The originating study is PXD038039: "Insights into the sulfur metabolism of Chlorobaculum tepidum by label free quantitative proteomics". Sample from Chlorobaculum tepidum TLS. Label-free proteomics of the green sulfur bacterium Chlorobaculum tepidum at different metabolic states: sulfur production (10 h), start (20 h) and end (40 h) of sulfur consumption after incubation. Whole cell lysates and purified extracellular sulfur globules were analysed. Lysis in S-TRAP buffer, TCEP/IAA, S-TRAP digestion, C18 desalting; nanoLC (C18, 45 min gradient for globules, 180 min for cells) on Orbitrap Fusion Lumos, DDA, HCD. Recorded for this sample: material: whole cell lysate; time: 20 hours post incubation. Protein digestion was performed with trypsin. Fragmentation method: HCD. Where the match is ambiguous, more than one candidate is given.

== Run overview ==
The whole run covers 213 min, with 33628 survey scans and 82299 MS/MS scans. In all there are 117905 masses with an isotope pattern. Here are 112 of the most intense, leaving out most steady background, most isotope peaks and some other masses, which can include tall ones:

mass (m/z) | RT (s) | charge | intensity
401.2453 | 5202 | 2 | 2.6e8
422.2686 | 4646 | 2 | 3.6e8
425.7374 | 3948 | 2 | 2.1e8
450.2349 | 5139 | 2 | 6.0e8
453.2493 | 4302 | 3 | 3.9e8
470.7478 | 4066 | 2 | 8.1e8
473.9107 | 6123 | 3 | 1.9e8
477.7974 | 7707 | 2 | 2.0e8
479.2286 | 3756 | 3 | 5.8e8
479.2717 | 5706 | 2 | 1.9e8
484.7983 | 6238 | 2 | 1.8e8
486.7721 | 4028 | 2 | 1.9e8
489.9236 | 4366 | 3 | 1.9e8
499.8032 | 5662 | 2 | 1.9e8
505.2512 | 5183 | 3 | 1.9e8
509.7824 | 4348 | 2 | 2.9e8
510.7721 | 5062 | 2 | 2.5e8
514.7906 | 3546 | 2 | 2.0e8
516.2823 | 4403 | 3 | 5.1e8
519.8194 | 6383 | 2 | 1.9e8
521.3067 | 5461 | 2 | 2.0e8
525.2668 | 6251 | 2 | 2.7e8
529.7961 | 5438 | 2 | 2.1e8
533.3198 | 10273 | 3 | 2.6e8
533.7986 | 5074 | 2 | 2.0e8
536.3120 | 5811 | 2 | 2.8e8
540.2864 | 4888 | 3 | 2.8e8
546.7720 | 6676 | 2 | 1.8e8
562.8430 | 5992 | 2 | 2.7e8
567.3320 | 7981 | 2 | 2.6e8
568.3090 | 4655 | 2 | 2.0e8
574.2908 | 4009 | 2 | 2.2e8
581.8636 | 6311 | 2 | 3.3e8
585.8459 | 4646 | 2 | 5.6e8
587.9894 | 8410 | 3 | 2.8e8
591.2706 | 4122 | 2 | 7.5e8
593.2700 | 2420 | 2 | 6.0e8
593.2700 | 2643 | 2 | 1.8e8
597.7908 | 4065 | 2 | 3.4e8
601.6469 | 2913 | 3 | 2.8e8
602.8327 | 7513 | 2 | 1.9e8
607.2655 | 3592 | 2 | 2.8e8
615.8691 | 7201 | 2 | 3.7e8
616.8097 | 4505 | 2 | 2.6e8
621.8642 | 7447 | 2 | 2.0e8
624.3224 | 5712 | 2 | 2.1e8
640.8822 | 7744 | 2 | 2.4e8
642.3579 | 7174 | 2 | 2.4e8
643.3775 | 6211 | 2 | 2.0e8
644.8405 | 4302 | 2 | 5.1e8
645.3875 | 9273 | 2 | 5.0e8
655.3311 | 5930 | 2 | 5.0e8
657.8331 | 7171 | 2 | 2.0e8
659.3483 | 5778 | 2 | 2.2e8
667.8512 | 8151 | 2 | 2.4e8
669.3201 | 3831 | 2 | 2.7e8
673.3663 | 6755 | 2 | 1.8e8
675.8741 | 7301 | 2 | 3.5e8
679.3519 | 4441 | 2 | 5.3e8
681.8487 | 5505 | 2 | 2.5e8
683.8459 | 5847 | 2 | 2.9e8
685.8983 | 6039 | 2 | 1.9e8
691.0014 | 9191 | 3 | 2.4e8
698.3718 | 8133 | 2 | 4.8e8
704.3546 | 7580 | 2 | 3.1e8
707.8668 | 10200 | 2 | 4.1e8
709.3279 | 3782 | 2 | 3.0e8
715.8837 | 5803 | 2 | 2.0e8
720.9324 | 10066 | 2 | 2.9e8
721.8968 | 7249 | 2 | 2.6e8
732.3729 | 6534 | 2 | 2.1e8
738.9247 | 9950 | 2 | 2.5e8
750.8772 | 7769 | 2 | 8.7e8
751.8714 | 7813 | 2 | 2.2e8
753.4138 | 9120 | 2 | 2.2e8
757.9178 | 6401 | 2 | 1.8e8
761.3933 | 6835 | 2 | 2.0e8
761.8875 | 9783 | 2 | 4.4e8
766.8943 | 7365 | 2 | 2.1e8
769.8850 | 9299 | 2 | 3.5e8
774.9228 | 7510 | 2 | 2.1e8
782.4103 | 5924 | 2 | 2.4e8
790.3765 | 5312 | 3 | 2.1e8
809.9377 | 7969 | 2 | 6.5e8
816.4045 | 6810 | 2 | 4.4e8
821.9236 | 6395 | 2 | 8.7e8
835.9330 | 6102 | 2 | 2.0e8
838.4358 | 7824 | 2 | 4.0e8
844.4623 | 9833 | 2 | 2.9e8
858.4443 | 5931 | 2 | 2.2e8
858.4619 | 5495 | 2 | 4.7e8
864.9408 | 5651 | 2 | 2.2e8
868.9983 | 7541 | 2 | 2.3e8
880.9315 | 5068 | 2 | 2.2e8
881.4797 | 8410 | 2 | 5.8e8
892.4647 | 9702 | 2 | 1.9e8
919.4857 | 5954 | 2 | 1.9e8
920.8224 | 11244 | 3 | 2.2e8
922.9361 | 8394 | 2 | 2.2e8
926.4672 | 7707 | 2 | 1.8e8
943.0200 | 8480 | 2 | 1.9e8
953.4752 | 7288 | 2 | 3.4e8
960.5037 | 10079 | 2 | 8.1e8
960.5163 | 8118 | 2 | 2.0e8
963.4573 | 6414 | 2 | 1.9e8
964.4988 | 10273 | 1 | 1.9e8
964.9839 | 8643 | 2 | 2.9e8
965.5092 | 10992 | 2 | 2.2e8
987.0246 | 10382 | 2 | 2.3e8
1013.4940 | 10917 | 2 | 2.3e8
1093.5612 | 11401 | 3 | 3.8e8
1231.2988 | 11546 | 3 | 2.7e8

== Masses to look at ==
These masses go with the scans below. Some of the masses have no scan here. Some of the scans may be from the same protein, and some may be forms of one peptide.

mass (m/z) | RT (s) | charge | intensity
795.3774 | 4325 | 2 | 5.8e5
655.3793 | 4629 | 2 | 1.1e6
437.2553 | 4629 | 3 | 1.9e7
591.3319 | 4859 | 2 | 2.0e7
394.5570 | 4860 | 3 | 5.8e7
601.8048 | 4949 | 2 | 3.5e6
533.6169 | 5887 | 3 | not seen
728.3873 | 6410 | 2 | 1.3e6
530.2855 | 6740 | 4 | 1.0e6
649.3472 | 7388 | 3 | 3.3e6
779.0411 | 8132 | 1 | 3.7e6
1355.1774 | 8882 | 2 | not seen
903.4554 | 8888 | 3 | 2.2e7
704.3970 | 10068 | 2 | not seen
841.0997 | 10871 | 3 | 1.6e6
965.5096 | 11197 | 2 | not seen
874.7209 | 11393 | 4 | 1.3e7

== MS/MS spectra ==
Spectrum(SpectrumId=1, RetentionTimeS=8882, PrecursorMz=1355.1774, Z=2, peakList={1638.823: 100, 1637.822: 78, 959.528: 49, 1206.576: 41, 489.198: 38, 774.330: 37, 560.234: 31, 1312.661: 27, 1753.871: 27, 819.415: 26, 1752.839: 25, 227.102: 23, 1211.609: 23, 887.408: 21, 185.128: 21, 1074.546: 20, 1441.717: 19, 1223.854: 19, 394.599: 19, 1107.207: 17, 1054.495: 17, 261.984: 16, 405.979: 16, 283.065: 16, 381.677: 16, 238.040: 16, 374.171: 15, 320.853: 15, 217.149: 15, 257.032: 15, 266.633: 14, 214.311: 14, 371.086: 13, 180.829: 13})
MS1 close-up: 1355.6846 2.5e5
Top hit: AILPEFDAVDPVETHDASTNALINR as its M+1 isotope (90%)
From: Glucose-6-phosphate isomerase (pgi, Q8KDQ7)
Peak identities: {"b2": 185.128, "internal PEF": 374.171, "internal PEFD": 489.198, "internal PEFDA": 560.234, "y15++": 819.415, "y9": 959.528, "y10": 1074.546, "y11": 1211.609, "y12": 1312.661, "y13": 1441.717, "y15": 1637.822, "y15 13C": 1638.823, "y16": 1752.839}

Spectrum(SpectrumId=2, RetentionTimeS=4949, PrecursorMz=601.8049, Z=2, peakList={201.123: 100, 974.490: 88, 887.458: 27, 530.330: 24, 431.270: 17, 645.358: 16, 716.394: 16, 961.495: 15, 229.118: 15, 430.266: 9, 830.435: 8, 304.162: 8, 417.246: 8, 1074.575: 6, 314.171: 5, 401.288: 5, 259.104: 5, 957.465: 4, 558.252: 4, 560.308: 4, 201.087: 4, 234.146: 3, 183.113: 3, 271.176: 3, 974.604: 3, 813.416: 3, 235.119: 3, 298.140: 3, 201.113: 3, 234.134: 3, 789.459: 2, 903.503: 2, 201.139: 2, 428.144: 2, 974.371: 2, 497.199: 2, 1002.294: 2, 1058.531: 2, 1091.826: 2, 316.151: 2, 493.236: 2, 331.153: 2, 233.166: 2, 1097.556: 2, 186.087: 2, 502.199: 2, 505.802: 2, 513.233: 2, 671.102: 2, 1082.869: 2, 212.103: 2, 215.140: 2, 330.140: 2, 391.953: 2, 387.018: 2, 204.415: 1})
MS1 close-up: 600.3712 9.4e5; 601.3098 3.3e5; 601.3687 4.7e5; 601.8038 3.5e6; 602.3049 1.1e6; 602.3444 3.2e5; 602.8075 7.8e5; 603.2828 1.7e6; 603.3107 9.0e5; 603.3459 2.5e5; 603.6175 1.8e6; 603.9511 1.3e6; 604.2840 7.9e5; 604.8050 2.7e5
Top hit: DISGNADLIER (99%)
From: Uncharacterized protein (CT0237, Q8KFT5)
Peak identities: {"internal NA": 186.087, "a2": 201.123, "b2": 229.118, "internal SGN": 259.104, "b3-H2O": 298.140, "y2": 304.162, "b3": 316.151, "internal SGNA": 330.140, "y3": 417.246, "y4": 530.330, "b6": 558.252, "y5": 645.358, "y6": 716.394, "y7-NH3": 813.416, "y7": 830.435, "y8": 887.458, "y9-NH3": 957.465, "y9": 974.490}

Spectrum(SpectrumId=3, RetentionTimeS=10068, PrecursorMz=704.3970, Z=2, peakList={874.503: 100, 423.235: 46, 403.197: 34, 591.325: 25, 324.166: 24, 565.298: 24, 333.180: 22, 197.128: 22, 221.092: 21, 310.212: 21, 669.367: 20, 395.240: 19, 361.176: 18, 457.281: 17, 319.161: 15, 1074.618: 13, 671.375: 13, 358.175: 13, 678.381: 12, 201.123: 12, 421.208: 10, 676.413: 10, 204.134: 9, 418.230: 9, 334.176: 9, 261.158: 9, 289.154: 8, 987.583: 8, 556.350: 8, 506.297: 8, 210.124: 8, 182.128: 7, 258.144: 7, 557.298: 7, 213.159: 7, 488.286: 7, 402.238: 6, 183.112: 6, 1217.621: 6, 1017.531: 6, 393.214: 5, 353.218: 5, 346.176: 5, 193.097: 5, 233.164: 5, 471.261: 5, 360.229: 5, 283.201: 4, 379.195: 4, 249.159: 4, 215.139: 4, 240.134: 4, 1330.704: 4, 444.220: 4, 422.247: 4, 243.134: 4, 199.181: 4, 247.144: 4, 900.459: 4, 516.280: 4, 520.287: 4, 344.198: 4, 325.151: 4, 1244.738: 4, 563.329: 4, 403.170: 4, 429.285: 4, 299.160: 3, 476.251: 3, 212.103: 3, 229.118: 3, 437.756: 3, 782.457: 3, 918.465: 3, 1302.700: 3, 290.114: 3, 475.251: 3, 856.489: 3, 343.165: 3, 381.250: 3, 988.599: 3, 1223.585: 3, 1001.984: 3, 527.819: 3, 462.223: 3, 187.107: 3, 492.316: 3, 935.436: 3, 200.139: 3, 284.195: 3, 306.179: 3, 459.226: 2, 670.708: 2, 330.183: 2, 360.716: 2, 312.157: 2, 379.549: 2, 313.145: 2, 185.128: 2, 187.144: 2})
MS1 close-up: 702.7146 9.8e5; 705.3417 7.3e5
Top hit: YGLSIPVIFVDGK (99%)
From: Uncharacterized protein (CT0237, Q8KFT5)
Peak identities: {"y2-NH3": 187.107, "a2": 193.097, "y2": 204.134, "b2": 221.092, "internal GLS-H2O": 240.134, "internal GLS": 258.144, "a3": 306.179, "internal IPV": 310.212, "y3": 319.161, "b3": 334.176, "internal VIF": 360.229, "a4": 393.214, "b4-H2O": 403.197, "y4": 418.230, "b4": 421.208, "y8++": 437.756, "internal PVIF": 457.281, "internal IFVD": 475.251, "b5-H2O": 516.280, "internal PVIFV": 556.350, "y5": 565.298, "internal PVIFVD": 671.375, "y6": 678.381, "y8-H2O": 856.489, "y8": 874.503, "y9": 987.583, "y10": 1074.618}

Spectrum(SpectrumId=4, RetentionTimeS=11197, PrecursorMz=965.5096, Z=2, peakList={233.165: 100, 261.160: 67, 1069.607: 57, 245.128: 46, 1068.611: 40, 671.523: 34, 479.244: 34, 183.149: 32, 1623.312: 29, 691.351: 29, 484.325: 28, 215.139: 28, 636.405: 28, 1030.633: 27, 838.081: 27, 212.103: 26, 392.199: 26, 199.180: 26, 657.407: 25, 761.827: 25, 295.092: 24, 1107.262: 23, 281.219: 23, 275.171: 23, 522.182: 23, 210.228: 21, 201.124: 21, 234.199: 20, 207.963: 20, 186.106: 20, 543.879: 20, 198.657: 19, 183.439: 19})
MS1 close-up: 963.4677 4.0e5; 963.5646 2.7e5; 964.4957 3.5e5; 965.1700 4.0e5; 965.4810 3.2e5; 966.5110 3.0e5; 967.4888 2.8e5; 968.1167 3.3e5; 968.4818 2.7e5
Top hit: not identified

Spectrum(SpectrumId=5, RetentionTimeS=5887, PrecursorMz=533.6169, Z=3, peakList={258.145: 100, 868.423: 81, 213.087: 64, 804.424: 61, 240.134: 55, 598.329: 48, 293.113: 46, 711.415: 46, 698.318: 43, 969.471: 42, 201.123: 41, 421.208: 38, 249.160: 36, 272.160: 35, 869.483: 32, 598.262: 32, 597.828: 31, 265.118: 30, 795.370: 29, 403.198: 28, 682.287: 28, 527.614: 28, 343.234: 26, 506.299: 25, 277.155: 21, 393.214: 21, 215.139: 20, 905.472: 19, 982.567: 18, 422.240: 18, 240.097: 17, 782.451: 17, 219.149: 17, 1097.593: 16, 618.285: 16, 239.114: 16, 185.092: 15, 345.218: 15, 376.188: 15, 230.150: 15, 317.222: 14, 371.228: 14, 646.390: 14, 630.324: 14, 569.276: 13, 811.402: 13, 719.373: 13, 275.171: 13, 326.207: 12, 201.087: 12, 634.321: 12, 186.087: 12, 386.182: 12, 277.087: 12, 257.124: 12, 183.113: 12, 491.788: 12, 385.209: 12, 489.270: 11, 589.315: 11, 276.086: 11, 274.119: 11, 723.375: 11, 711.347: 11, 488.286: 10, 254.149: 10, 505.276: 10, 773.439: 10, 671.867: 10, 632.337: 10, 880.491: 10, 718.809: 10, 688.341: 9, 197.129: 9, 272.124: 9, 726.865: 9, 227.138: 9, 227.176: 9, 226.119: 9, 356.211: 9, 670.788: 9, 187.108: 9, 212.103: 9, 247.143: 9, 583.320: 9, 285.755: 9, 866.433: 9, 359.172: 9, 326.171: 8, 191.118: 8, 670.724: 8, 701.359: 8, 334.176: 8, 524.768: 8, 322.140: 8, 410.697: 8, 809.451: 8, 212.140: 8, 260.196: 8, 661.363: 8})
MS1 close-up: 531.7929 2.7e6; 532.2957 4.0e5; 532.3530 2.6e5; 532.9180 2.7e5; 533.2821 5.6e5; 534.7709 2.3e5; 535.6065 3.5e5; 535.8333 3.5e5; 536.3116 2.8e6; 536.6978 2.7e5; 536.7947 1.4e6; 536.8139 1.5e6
Top hit: QGAFPDLSAPRPVDK as its M+1 isotope (90%)
From: Bche/P-methylase family protein (CT1502, Q8KCC1)
Peak identities: {"b2": 186.087, "b3-H2O": 239.114, "b3-NH3": 240.097, "b3": 257.124, "y6++": 356.211, "b4-H2O": 386.182, "y9++": 491.788, "y11-NH3++": 589.315, "y11++": 597.828, "b6-H2O": 598.262, "y11++ 13C": 598.329, "b7-H2O": 711.347, "y6": 711.415, "y7": 782.451, "y8": 869.483, "y9": 982.567, "y10": 1097.593}

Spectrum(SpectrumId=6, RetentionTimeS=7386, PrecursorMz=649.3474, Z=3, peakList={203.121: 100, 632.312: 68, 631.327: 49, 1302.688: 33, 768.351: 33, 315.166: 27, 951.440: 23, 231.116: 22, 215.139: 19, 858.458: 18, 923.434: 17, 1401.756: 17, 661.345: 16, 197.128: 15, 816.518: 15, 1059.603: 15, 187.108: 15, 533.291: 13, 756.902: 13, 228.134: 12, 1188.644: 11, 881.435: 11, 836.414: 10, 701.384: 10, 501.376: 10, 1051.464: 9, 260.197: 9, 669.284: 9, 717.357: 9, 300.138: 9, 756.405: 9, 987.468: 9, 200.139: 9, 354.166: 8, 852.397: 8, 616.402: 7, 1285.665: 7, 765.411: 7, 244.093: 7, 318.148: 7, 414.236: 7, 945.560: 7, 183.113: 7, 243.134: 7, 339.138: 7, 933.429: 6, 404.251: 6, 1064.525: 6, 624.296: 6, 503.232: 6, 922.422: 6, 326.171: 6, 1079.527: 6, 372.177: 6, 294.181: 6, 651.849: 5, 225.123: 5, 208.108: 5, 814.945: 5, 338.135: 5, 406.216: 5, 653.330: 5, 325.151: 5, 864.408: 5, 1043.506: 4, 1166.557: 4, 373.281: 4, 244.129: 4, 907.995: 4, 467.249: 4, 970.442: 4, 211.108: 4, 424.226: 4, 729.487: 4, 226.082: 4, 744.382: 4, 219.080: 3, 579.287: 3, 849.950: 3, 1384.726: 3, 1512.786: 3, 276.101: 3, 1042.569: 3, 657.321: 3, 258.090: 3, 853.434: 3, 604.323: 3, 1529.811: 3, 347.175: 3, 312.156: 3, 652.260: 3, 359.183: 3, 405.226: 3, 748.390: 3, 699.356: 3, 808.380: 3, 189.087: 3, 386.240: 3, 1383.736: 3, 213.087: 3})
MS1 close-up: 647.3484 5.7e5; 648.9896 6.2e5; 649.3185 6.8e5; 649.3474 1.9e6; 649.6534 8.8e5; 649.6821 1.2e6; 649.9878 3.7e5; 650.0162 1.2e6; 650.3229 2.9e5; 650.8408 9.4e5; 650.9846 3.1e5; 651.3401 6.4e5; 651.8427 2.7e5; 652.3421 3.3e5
Top hit: MVSVQVNENESIDKLLK (99%)
From: Small ribosomal subunit protein bS21 (rpsU, Q8KB70)
Peak identities: {"a2": 203.121, "b2": 231.116, "y2": 260.197, "b3-H2O": 300.138, "internal SVQ": 315.166, "b3": 318.148, "y3": 373.281, "internal VSVQ": 414.236, "y4": 501.376, "y5": 616.402, "y11++": 651.849, "y12++": 701.384, "y6": 729.487, "y13-H2O++": 756.405, "y13-NH3++": 756.902, "y13++": 765.411, "y14++": 814.945, "y7": 816.518, "y15-NH3++": 849.950, "y15++": 858.458, "y16++": 907.995, "y8": 945.560, "y9-NH3": 1042.569, "y9": 1059.603, "y10": 1188.644, "y11-NH3": 1285.665, "y11": 1302.688, "y12-H2O": 1383.736, "y12-NH3": 1384.726, "y12": 1401.756, "y13-NH3": 1512.786, "y13": 1529.811}
Likely also present: MSGVASWFQER (2+, m/z 649.30): b2 219.080, b3 276.101, y4 579.287, y6 852.397, y7 923.434, y9 1079.527, y10 1166.557

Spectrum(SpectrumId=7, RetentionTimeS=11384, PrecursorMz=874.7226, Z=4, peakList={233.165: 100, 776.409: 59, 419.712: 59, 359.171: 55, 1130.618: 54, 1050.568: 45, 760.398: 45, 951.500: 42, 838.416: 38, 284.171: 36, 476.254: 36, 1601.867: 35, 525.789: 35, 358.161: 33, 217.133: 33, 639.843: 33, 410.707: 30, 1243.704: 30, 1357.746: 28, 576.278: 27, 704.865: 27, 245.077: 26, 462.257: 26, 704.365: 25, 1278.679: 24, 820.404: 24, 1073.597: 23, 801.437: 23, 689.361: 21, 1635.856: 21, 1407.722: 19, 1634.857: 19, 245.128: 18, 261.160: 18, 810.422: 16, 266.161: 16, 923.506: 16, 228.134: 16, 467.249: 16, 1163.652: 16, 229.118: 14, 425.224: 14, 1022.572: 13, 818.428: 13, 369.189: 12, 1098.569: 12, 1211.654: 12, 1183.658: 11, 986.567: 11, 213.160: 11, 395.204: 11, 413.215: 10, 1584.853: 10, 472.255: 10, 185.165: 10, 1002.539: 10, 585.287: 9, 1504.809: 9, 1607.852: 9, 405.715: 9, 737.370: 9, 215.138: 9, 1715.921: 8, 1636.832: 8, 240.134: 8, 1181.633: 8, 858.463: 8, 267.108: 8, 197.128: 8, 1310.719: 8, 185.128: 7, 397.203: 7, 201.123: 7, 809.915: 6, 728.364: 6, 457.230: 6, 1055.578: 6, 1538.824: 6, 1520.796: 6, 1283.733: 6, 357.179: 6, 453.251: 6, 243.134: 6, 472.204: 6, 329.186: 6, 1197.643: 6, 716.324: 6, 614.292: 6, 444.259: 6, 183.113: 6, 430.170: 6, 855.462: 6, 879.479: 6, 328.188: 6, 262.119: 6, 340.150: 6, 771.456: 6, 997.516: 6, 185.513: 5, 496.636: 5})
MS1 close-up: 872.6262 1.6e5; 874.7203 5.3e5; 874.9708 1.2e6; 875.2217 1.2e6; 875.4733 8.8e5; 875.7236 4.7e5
Top hit: LFPGNRPTNTIVLDELNPFNLGSLIALYEHK (99%)
From: Glucose-6-phosphate isomerase (pgi, Q8KDQ7)
Peak identities: {"a2": 233.165, "b2": 261.160, "y2-H2O": 266.161, "y2": 284.171, "internal VLD": 328.188, "internal LDE-H2O": 340.150, "internal ELN": 357.179, "internal LDE": 358.161, "internal NPF": 359.171, "y3-H2O": 395.204, "y3": 413.215, "internal PGNR": 425.224, "internal YEH": 430.170, "y12+++": 453.251, "internal VLDE": 457.230, "internal DELN": 472.204, "internal LNPF": 472.255, "y4": 576.278, "y5": 689.361, "y6": 760.398, "y14++": 801.437, "y15++": 858.463, "y8": 986.567, "b9": 997.516, "y9-H2O": 1055.578, "y9": 1073.597, "b10": 1098.569, "y10": 1130.618, "a11": 1183.658, "b11": 1211.654, "y11": 1243.704, "b12": 1310.719, "y12": 1357.746, "y13": 1504.809, "b14": 1538.824, "y14-NH3": 1584.853, "y14": 1601.867, "y15": 1715.921}

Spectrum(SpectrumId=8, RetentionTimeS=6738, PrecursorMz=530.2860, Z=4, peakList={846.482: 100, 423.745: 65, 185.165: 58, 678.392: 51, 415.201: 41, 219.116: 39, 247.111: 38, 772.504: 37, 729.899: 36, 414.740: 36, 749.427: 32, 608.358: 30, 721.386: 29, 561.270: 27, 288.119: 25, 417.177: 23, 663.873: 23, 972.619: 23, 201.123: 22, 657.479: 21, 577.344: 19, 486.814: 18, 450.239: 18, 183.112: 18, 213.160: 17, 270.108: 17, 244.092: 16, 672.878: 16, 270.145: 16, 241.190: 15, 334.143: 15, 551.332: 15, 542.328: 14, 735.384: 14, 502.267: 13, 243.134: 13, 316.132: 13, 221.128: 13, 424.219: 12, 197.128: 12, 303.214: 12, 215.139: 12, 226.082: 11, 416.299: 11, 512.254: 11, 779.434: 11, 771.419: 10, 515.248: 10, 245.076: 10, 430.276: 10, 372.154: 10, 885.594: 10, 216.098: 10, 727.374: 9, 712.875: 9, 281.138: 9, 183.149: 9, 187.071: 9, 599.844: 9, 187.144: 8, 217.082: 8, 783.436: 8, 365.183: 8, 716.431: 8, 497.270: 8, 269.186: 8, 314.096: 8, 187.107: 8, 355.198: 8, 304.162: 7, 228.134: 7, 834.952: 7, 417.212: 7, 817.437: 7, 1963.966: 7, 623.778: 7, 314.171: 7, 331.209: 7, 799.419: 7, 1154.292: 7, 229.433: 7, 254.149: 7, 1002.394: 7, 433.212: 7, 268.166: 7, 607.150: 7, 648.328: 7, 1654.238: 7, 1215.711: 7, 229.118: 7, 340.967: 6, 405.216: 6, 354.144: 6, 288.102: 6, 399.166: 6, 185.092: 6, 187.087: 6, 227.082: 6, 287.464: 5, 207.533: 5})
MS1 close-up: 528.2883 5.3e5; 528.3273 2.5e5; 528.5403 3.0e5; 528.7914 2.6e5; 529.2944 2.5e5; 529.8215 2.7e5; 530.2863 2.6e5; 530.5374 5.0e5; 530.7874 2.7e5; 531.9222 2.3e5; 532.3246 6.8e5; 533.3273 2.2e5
Top hit: M[Oxidation]VSVQVNENESIDKLLKR (99%)
From: Small ribosomal subunit protein bS21 (rpsU, Q8KB70)
Peak identities: {"b2-CH4SO": 183.112, "a2": 219.116, "b2": 247.111, "b3-CH4SO": 270.145, "y2": 303.214, "b3-H2O": 316.132, "b3": 334.143, "a4": 405.216, "b4-H2O": 415.201, "y3": 416.299, "b4": 433.212, "y8++": 486.814, "b5-CH4SO": 497.270, "y9-H2O++": 542.328, "y9++": 551.332, "b5": 561.270, "y10-NH3++": 599.844, "y10++": 608.358, "y5": 657.479, "y11-H2O++": 663.873, "y11++": 672.878, "y12-NH3++": 721.386, "y12++": 729.899, "y6": 772.504, "y13++": 779.434, "y14-NH3++": 834.952, "y7": 885.594, "y8": 972.619, "y10": 1215.711}

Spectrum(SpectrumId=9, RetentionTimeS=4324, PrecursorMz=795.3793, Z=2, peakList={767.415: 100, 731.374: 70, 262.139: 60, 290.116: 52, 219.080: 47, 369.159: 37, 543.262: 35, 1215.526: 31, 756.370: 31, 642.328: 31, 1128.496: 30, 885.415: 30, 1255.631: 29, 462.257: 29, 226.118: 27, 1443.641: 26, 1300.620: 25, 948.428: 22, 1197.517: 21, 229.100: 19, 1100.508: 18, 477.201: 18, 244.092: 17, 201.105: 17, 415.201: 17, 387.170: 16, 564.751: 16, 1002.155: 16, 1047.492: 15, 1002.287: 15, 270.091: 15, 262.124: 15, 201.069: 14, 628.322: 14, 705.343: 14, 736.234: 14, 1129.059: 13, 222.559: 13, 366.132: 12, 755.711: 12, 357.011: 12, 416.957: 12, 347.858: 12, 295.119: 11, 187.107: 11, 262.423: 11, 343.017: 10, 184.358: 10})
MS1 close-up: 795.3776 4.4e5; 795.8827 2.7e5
Top hit: M[Oxidation]VS[Dehydrated]VQVNENESIDK (55%); none of these (45%)
From: Small ribosomal subunit protein bS21 (rpsU, Q8KB70), if the peptide is right
Peak identities: {"b2-H2O": 229.100, "y2": 262.139, "b4": 415.201, "y4": 462.257, "b5": 543.262, "b6": 642.328, "y6": 705.343, "b7": 756.370, "b8": 885.415, "y8": 948.428, "y9": 1047.492, "a10": 1100.508, "b10": 1128.496, "b11-H2O": 1197.517, "b11": 1215.526, "b13": 1443.641}

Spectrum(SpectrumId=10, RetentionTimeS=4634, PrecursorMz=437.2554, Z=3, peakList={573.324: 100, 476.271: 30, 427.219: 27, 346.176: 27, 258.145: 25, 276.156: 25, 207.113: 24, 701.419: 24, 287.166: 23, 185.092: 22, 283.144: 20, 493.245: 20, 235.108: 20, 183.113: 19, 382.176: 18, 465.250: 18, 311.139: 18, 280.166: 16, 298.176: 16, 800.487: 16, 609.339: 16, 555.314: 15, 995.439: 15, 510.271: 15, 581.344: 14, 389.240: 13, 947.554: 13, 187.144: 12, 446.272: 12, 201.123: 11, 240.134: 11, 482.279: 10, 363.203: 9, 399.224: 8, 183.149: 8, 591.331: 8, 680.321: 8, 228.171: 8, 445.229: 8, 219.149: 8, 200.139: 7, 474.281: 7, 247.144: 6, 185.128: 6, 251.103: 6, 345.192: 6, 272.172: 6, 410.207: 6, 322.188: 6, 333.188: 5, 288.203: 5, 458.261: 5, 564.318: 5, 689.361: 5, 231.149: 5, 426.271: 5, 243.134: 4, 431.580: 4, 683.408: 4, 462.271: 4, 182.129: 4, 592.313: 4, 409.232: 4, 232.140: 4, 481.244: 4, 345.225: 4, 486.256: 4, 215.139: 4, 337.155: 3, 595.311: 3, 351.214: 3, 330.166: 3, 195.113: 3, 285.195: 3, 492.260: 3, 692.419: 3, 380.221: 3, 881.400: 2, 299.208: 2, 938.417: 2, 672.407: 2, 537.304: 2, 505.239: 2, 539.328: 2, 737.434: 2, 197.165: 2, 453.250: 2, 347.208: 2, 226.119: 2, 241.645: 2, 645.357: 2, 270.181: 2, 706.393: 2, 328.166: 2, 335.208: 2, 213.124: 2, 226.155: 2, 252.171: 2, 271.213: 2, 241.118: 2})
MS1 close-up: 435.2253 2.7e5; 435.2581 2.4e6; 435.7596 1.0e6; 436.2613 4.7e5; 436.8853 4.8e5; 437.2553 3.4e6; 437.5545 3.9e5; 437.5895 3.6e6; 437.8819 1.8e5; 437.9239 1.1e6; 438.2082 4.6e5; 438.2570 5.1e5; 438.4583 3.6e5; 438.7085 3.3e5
Top hit: KAYFVKPSIEK (99%)
From: Small ribosomal subunit protein bS21 (rpsU, Q8KB70)
Peak identities: {"b2-H2O": 182.129, "b2-NH3": 183.113, "internal PS": 185.092, "b2": 200.139, "internal SI": 201.123, "internal AY-CO": 207.113, "internal IE-CO": 215.139, "internal FV-CO": 219.149, "internal KP": 226.155, "internal VK": 228.171, "internal AY": 235.108, "internal IE": 243.134, "internal FV": 247.144, "y2-H2O": 258.145, "y2": 276.156, "internal PSI-H2O": 280.166, "internal YF-CO": 283.144, "y5++": 287.166, "internal PSI": 298.176, "internal YF": 311.139, "internal SIE": 330.166, "a3": 335.208, "b3-H2O": 345.192, "b3-NH3": 346.176, "y6++": 351.214, "b3": 363.203, "internal AYF": 382.176, "y3": 389.240, "b7-NH3++": 409.232, "internal YFV": 410.207, "internal KPSI": 426.271, "internal PSIE": 427.219, "precursor-NH3+++": 431.580, "y4-H2O": 458.261, "y8++": 474.281, "y4": 476.271, "internal AYFV": 481.244, "a4": 482.279, "b4-H2O": 492.260, "b4-NH3": 493.245, "b4": 510.271, "y5-H2O": 555.314, "y5": 573.324, "a5": 581.344, "y10++": 591.331, "b5-NH3": 592.313, "b5": 609.339, "y6-H2O": 683.408, "y6": 701.419, "b6": 737.434, "y7": 800.487, "y8": 947.554}

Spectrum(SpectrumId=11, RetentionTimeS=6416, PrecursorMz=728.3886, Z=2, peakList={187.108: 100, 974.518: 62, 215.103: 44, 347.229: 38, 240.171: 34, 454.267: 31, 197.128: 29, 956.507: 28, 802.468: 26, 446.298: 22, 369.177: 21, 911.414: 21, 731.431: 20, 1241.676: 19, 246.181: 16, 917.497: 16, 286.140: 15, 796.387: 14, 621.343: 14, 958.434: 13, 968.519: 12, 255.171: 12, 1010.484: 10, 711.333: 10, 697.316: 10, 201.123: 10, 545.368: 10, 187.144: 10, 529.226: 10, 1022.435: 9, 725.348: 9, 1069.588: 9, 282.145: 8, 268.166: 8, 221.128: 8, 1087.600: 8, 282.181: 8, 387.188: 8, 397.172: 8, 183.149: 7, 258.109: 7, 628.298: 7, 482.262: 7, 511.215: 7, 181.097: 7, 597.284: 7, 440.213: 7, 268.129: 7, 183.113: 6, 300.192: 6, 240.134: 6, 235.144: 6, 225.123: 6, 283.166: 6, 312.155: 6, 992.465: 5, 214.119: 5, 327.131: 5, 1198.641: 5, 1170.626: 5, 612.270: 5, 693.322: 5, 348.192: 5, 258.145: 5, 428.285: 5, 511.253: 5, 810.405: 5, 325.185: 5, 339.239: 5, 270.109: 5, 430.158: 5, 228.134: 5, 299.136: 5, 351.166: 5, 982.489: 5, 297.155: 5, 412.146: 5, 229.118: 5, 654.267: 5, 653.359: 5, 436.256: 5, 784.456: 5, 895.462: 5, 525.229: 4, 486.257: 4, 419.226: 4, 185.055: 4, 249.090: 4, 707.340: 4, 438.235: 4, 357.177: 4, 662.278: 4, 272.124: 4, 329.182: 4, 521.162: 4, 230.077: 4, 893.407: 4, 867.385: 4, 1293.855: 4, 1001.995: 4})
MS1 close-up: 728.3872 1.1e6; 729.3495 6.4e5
Top hit: not identified

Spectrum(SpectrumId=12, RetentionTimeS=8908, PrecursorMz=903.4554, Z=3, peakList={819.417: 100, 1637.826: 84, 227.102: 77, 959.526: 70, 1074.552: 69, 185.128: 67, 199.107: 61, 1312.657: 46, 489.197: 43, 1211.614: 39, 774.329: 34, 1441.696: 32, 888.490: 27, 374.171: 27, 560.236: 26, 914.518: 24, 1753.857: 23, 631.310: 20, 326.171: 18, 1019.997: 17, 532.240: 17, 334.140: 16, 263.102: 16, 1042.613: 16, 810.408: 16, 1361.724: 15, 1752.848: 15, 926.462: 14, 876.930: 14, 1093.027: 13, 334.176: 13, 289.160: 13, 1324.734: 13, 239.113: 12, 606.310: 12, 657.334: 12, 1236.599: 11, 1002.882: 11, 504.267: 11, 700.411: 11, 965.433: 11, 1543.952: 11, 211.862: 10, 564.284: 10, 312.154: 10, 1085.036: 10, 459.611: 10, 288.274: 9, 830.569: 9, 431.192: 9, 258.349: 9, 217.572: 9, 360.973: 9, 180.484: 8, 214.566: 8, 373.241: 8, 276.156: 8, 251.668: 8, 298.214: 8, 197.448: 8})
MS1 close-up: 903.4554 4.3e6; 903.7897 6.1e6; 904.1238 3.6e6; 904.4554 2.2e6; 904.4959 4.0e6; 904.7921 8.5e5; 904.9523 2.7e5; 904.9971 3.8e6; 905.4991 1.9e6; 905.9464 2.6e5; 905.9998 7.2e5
Top hit: AILPEFDAVDPVETHDASTNALINR (99%)
From: Glucose-6-phosphate isomerase (pgi, Q8KDQ7)
Peak identities: {"b2": 185.128, "internal PE-CO": 199.107, "internal PE": 227.102, "internal TH": 239.113, "internal FD": 263.102, "y2": 289.160, "b3": 298.214, "internal VDP": 312.154, "internal PVE": 326.171, "internal FDA": 334.140, "internal PEF": 374.171, "internal PEFD": 489.197, "internal PEFDA": 560.236, "y11++": 606.310, "y6": 700.411, "y15-H2O++": 810.408, "y15++": 819.417, "y16++": 876.930, "y8": 888.490, "y17++": 926.462, "y9": 959.526, "y10": 1074.552, "y20++": 1093.027, "y11": 1211.614, "y12": 1312.657, "y13": 1441.696, "y15": 1637.826, "y16": 1752.848, "y16 13C": 1753.857}

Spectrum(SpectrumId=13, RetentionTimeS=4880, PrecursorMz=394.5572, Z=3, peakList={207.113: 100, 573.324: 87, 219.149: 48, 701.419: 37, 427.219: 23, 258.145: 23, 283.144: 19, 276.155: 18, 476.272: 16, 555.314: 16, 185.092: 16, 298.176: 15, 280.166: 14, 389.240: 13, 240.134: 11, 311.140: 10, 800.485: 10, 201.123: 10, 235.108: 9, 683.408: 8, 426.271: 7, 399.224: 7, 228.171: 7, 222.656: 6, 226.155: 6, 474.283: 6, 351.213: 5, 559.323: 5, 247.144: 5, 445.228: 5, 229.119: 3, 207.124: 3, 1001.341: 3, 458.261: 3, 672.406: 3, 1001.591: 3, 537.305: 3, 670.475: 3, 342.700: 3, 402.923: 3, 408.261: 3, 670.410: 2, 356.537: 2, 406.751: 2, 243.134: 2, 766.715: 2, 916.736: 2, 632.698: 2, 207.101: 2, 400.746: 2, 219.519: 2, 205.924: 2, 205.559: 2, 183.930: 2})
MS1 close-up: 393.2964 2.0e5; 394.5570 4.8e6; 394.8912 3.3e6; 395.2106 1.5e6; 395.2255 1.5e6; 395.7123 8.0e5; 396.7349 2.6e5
Against scan 10, this peptide measures about 128.09 Da lighter. The peaks in common include that scan's y2, y3, y4, y5, y6, y6++, y7 and y8++. Shifted by that mass: that scan's b3 to 235.108 (b2 here).
Top hit: AYFVKPSIEK (99%)
From: Small ribosomal subunit protein bS21 (rpsU, Q8KB70)
Peak identities: {"internal PS": 185.092, "internal SI": 201.123, "a2": 207.113, "internal FV-CO": 219.149, "internal KP": 226.155, "internal VK": 228.171, "b2": 235.108, "internal IE": 243.134, "internal FV": 247.144, "y2-H2O": 258.145, "y2": 276.155, "internal PSI-H2O": 280.166, "internal YF-CO": 283.144, "internal PSI": 298.176, "internal YF": 311.140, "y6-NH3++": 342.700, "y6++": 351.213, "y3": 389.240, "y7++": 400.746, "internal KPSI": 426.271, "internal PSIE": 427.219, "y4-H2O": 458.261, "y8++": 474.283, "y4": 476.272, "y5-H2O": 555.314, "y5": 573.324, "y6-H2O": 683.408, "y6": 701.419, "y7": 800.485}

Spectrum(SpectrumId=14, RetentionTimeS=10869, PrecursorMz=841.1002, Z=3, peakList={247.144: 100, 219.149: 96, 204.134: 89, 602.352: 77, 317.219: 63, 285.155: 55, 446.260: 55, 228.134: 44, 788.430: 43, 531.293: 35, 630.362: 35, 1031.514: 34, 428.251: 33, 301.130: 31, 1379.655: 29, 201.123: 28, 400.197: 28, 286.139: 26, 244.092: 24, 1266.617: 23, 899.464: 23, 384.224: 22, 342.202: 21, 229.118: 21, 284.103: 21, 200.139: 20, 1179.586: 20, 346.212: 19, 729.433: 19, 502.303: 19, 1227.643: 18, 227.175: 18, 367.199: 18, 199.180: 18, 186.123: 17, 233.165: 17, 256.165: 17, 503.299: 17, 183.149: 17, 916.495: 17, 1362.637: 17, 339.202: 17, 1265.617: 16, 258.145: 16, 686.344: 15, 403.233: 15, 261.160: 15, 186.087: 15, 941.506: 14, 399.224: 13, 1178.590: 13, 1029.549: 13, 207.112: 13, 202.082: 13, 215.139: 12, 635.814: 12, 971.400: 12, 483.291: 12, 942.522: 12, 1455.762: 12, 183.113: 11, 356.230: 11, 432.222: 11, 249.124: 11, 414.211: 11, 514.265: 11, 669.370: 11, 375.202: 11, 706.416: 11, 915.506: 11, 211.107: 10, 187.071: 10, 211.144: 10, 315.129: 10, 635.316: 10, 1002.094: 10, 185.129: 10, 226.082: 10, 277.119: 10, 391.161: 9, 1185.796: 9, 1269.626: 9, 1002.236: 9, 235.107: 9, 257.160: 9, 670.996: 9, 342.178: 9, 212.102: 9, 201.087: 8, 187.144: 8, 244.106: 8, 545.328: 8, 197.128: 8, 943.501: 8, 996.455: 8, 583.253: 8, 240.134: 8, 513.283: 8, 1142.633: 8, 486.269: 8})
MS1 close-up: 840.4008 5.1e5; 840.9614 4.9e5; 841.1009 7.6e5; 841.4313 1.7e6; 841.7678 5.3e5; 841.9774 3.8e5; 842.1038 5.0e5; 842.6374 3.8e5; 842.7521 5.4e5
Top hit: VFVQGVVWNINSFDQWGVELGK (99%)
From: Glucose-6-phosphate isomerase (pgi, Q8KDQ7)
Peak identities: {"internal QG": 186.087, "y2-H2O": 186.123, "internal VQ-CO": 200.139, "internal VE-CO": 201.123, "internal NS": 202.082, "y2": 204.134, "internal SF-CO": 207.112, "internal VE-H2O": 211.107, "a2": 219.149, "internal VQ": 228.134, "internal VE": 229.118, "internal SF": 235.107, "internal DQ": 244.092, "internal WG": 244.106, "b2": 247.144, "internal GVV": 256.165, "internal VQG": 285.155, "internal GVE": 286.139, "internal WN": 301.130, "y3": 317.219, "internal NIN": 342.178, "internal VEL": 342.202, "b3": 346.212, "internal FVQ": 375.202, "internal VQGV": 384.224, "internal FDQ": 391.161, "internal GVEL": 399.224, "internal VWN": 400.197, "internal WNI": 414.211, "y4-H2O": 428.251, "internal FVQG": 432.222, "y4": 446.260, "a5": 503.299, "b5-H2O": 513.283, "b5-NH3": 514.265, "b5": 531.293, "y5": 545.328, "y6": 602.352, "b6": 630.362, "b7": 729.433, "y7": 788.430, "y8-NH3": 899.464, "b8": 915.506, "y8": 916.495, "b9": 1029.549, "y9": 1031.514, "b10": 1142.633, "y10": 1178.590, "y11": 1265.617, "y11 13C": 1266.617, "y12-NH3": 1362.637, "y12": 1379.655}

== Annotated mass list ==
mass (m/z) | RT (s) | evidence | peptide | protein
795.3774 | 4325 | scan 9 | M[Oxidation]VS[Dehydrated]VQVNENESIDK (uncertain) | rpsU, if the peptide is right
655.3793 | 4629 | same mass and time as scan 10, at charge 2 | KAYFVKPSIEK | rpsU
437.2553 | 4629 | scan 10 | KAYFVKPSIEK | rpsU
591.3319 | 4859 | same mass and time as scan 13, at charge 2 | AYFVKPSIEK | rpsU
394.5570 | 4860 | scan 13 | AYFVKPSIEK | rpsU
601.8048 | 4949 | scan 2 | DISGNADLIER | Uncharacterized protein (Q8KFT5)
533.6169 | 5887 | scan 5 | QGAFPDLSAPRPVDK as its M+1 isotope | Bche/P-methylase family protein (Q8KCC1)
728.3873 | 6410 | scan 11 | unassigned | -
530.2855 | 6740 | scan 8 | M[Oxidation]VSVQVNENESIDKLLKR | rpsU
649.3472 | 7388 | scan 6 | MVSVQVNENESIDKLLK | rpsU
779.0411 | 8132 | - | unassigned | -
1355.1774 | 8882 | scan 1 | AILPEFDAVDPVETHDASTNALINR as its M+1 isotope | pgi
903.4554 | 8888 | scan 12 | AILPEFDAVDPVETHDASTNALINR | pgi
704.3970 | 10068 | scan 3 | YGLSIPVIFVDGK | Uncharacterized protein (Q8KFT5)
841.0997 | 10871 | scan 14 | VFVQGVVWNINSFDQWGVELGK | pgi
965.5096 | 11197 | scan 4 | unassigned | -
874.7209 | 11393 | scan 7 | LFPGNRPTNTIVLDELNPFNLGSLIALYEHK | pgi

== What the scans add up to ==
- Scans 1, 7, 12 and 14: 3 peptides of Glucose-6-phosphate isomerase (pgi, Q8KDQ7). These scans cover residues 459-511 and 516-540 of its 559 residues.
- Scans 2 and 3: 2 peptides of Uncharacterized protein (CT0237, Q8KFT5). These scans cover residues 38-61 of its 80 residues.
- Scans 6, 8, 10 and 13: 4 peptides of Small ribosomal subunit protein bS21 (rpsU, Q8KB70). These scans cover residues 1-18 and 35-45 of its 65 residues. Scan 9 may belong here too.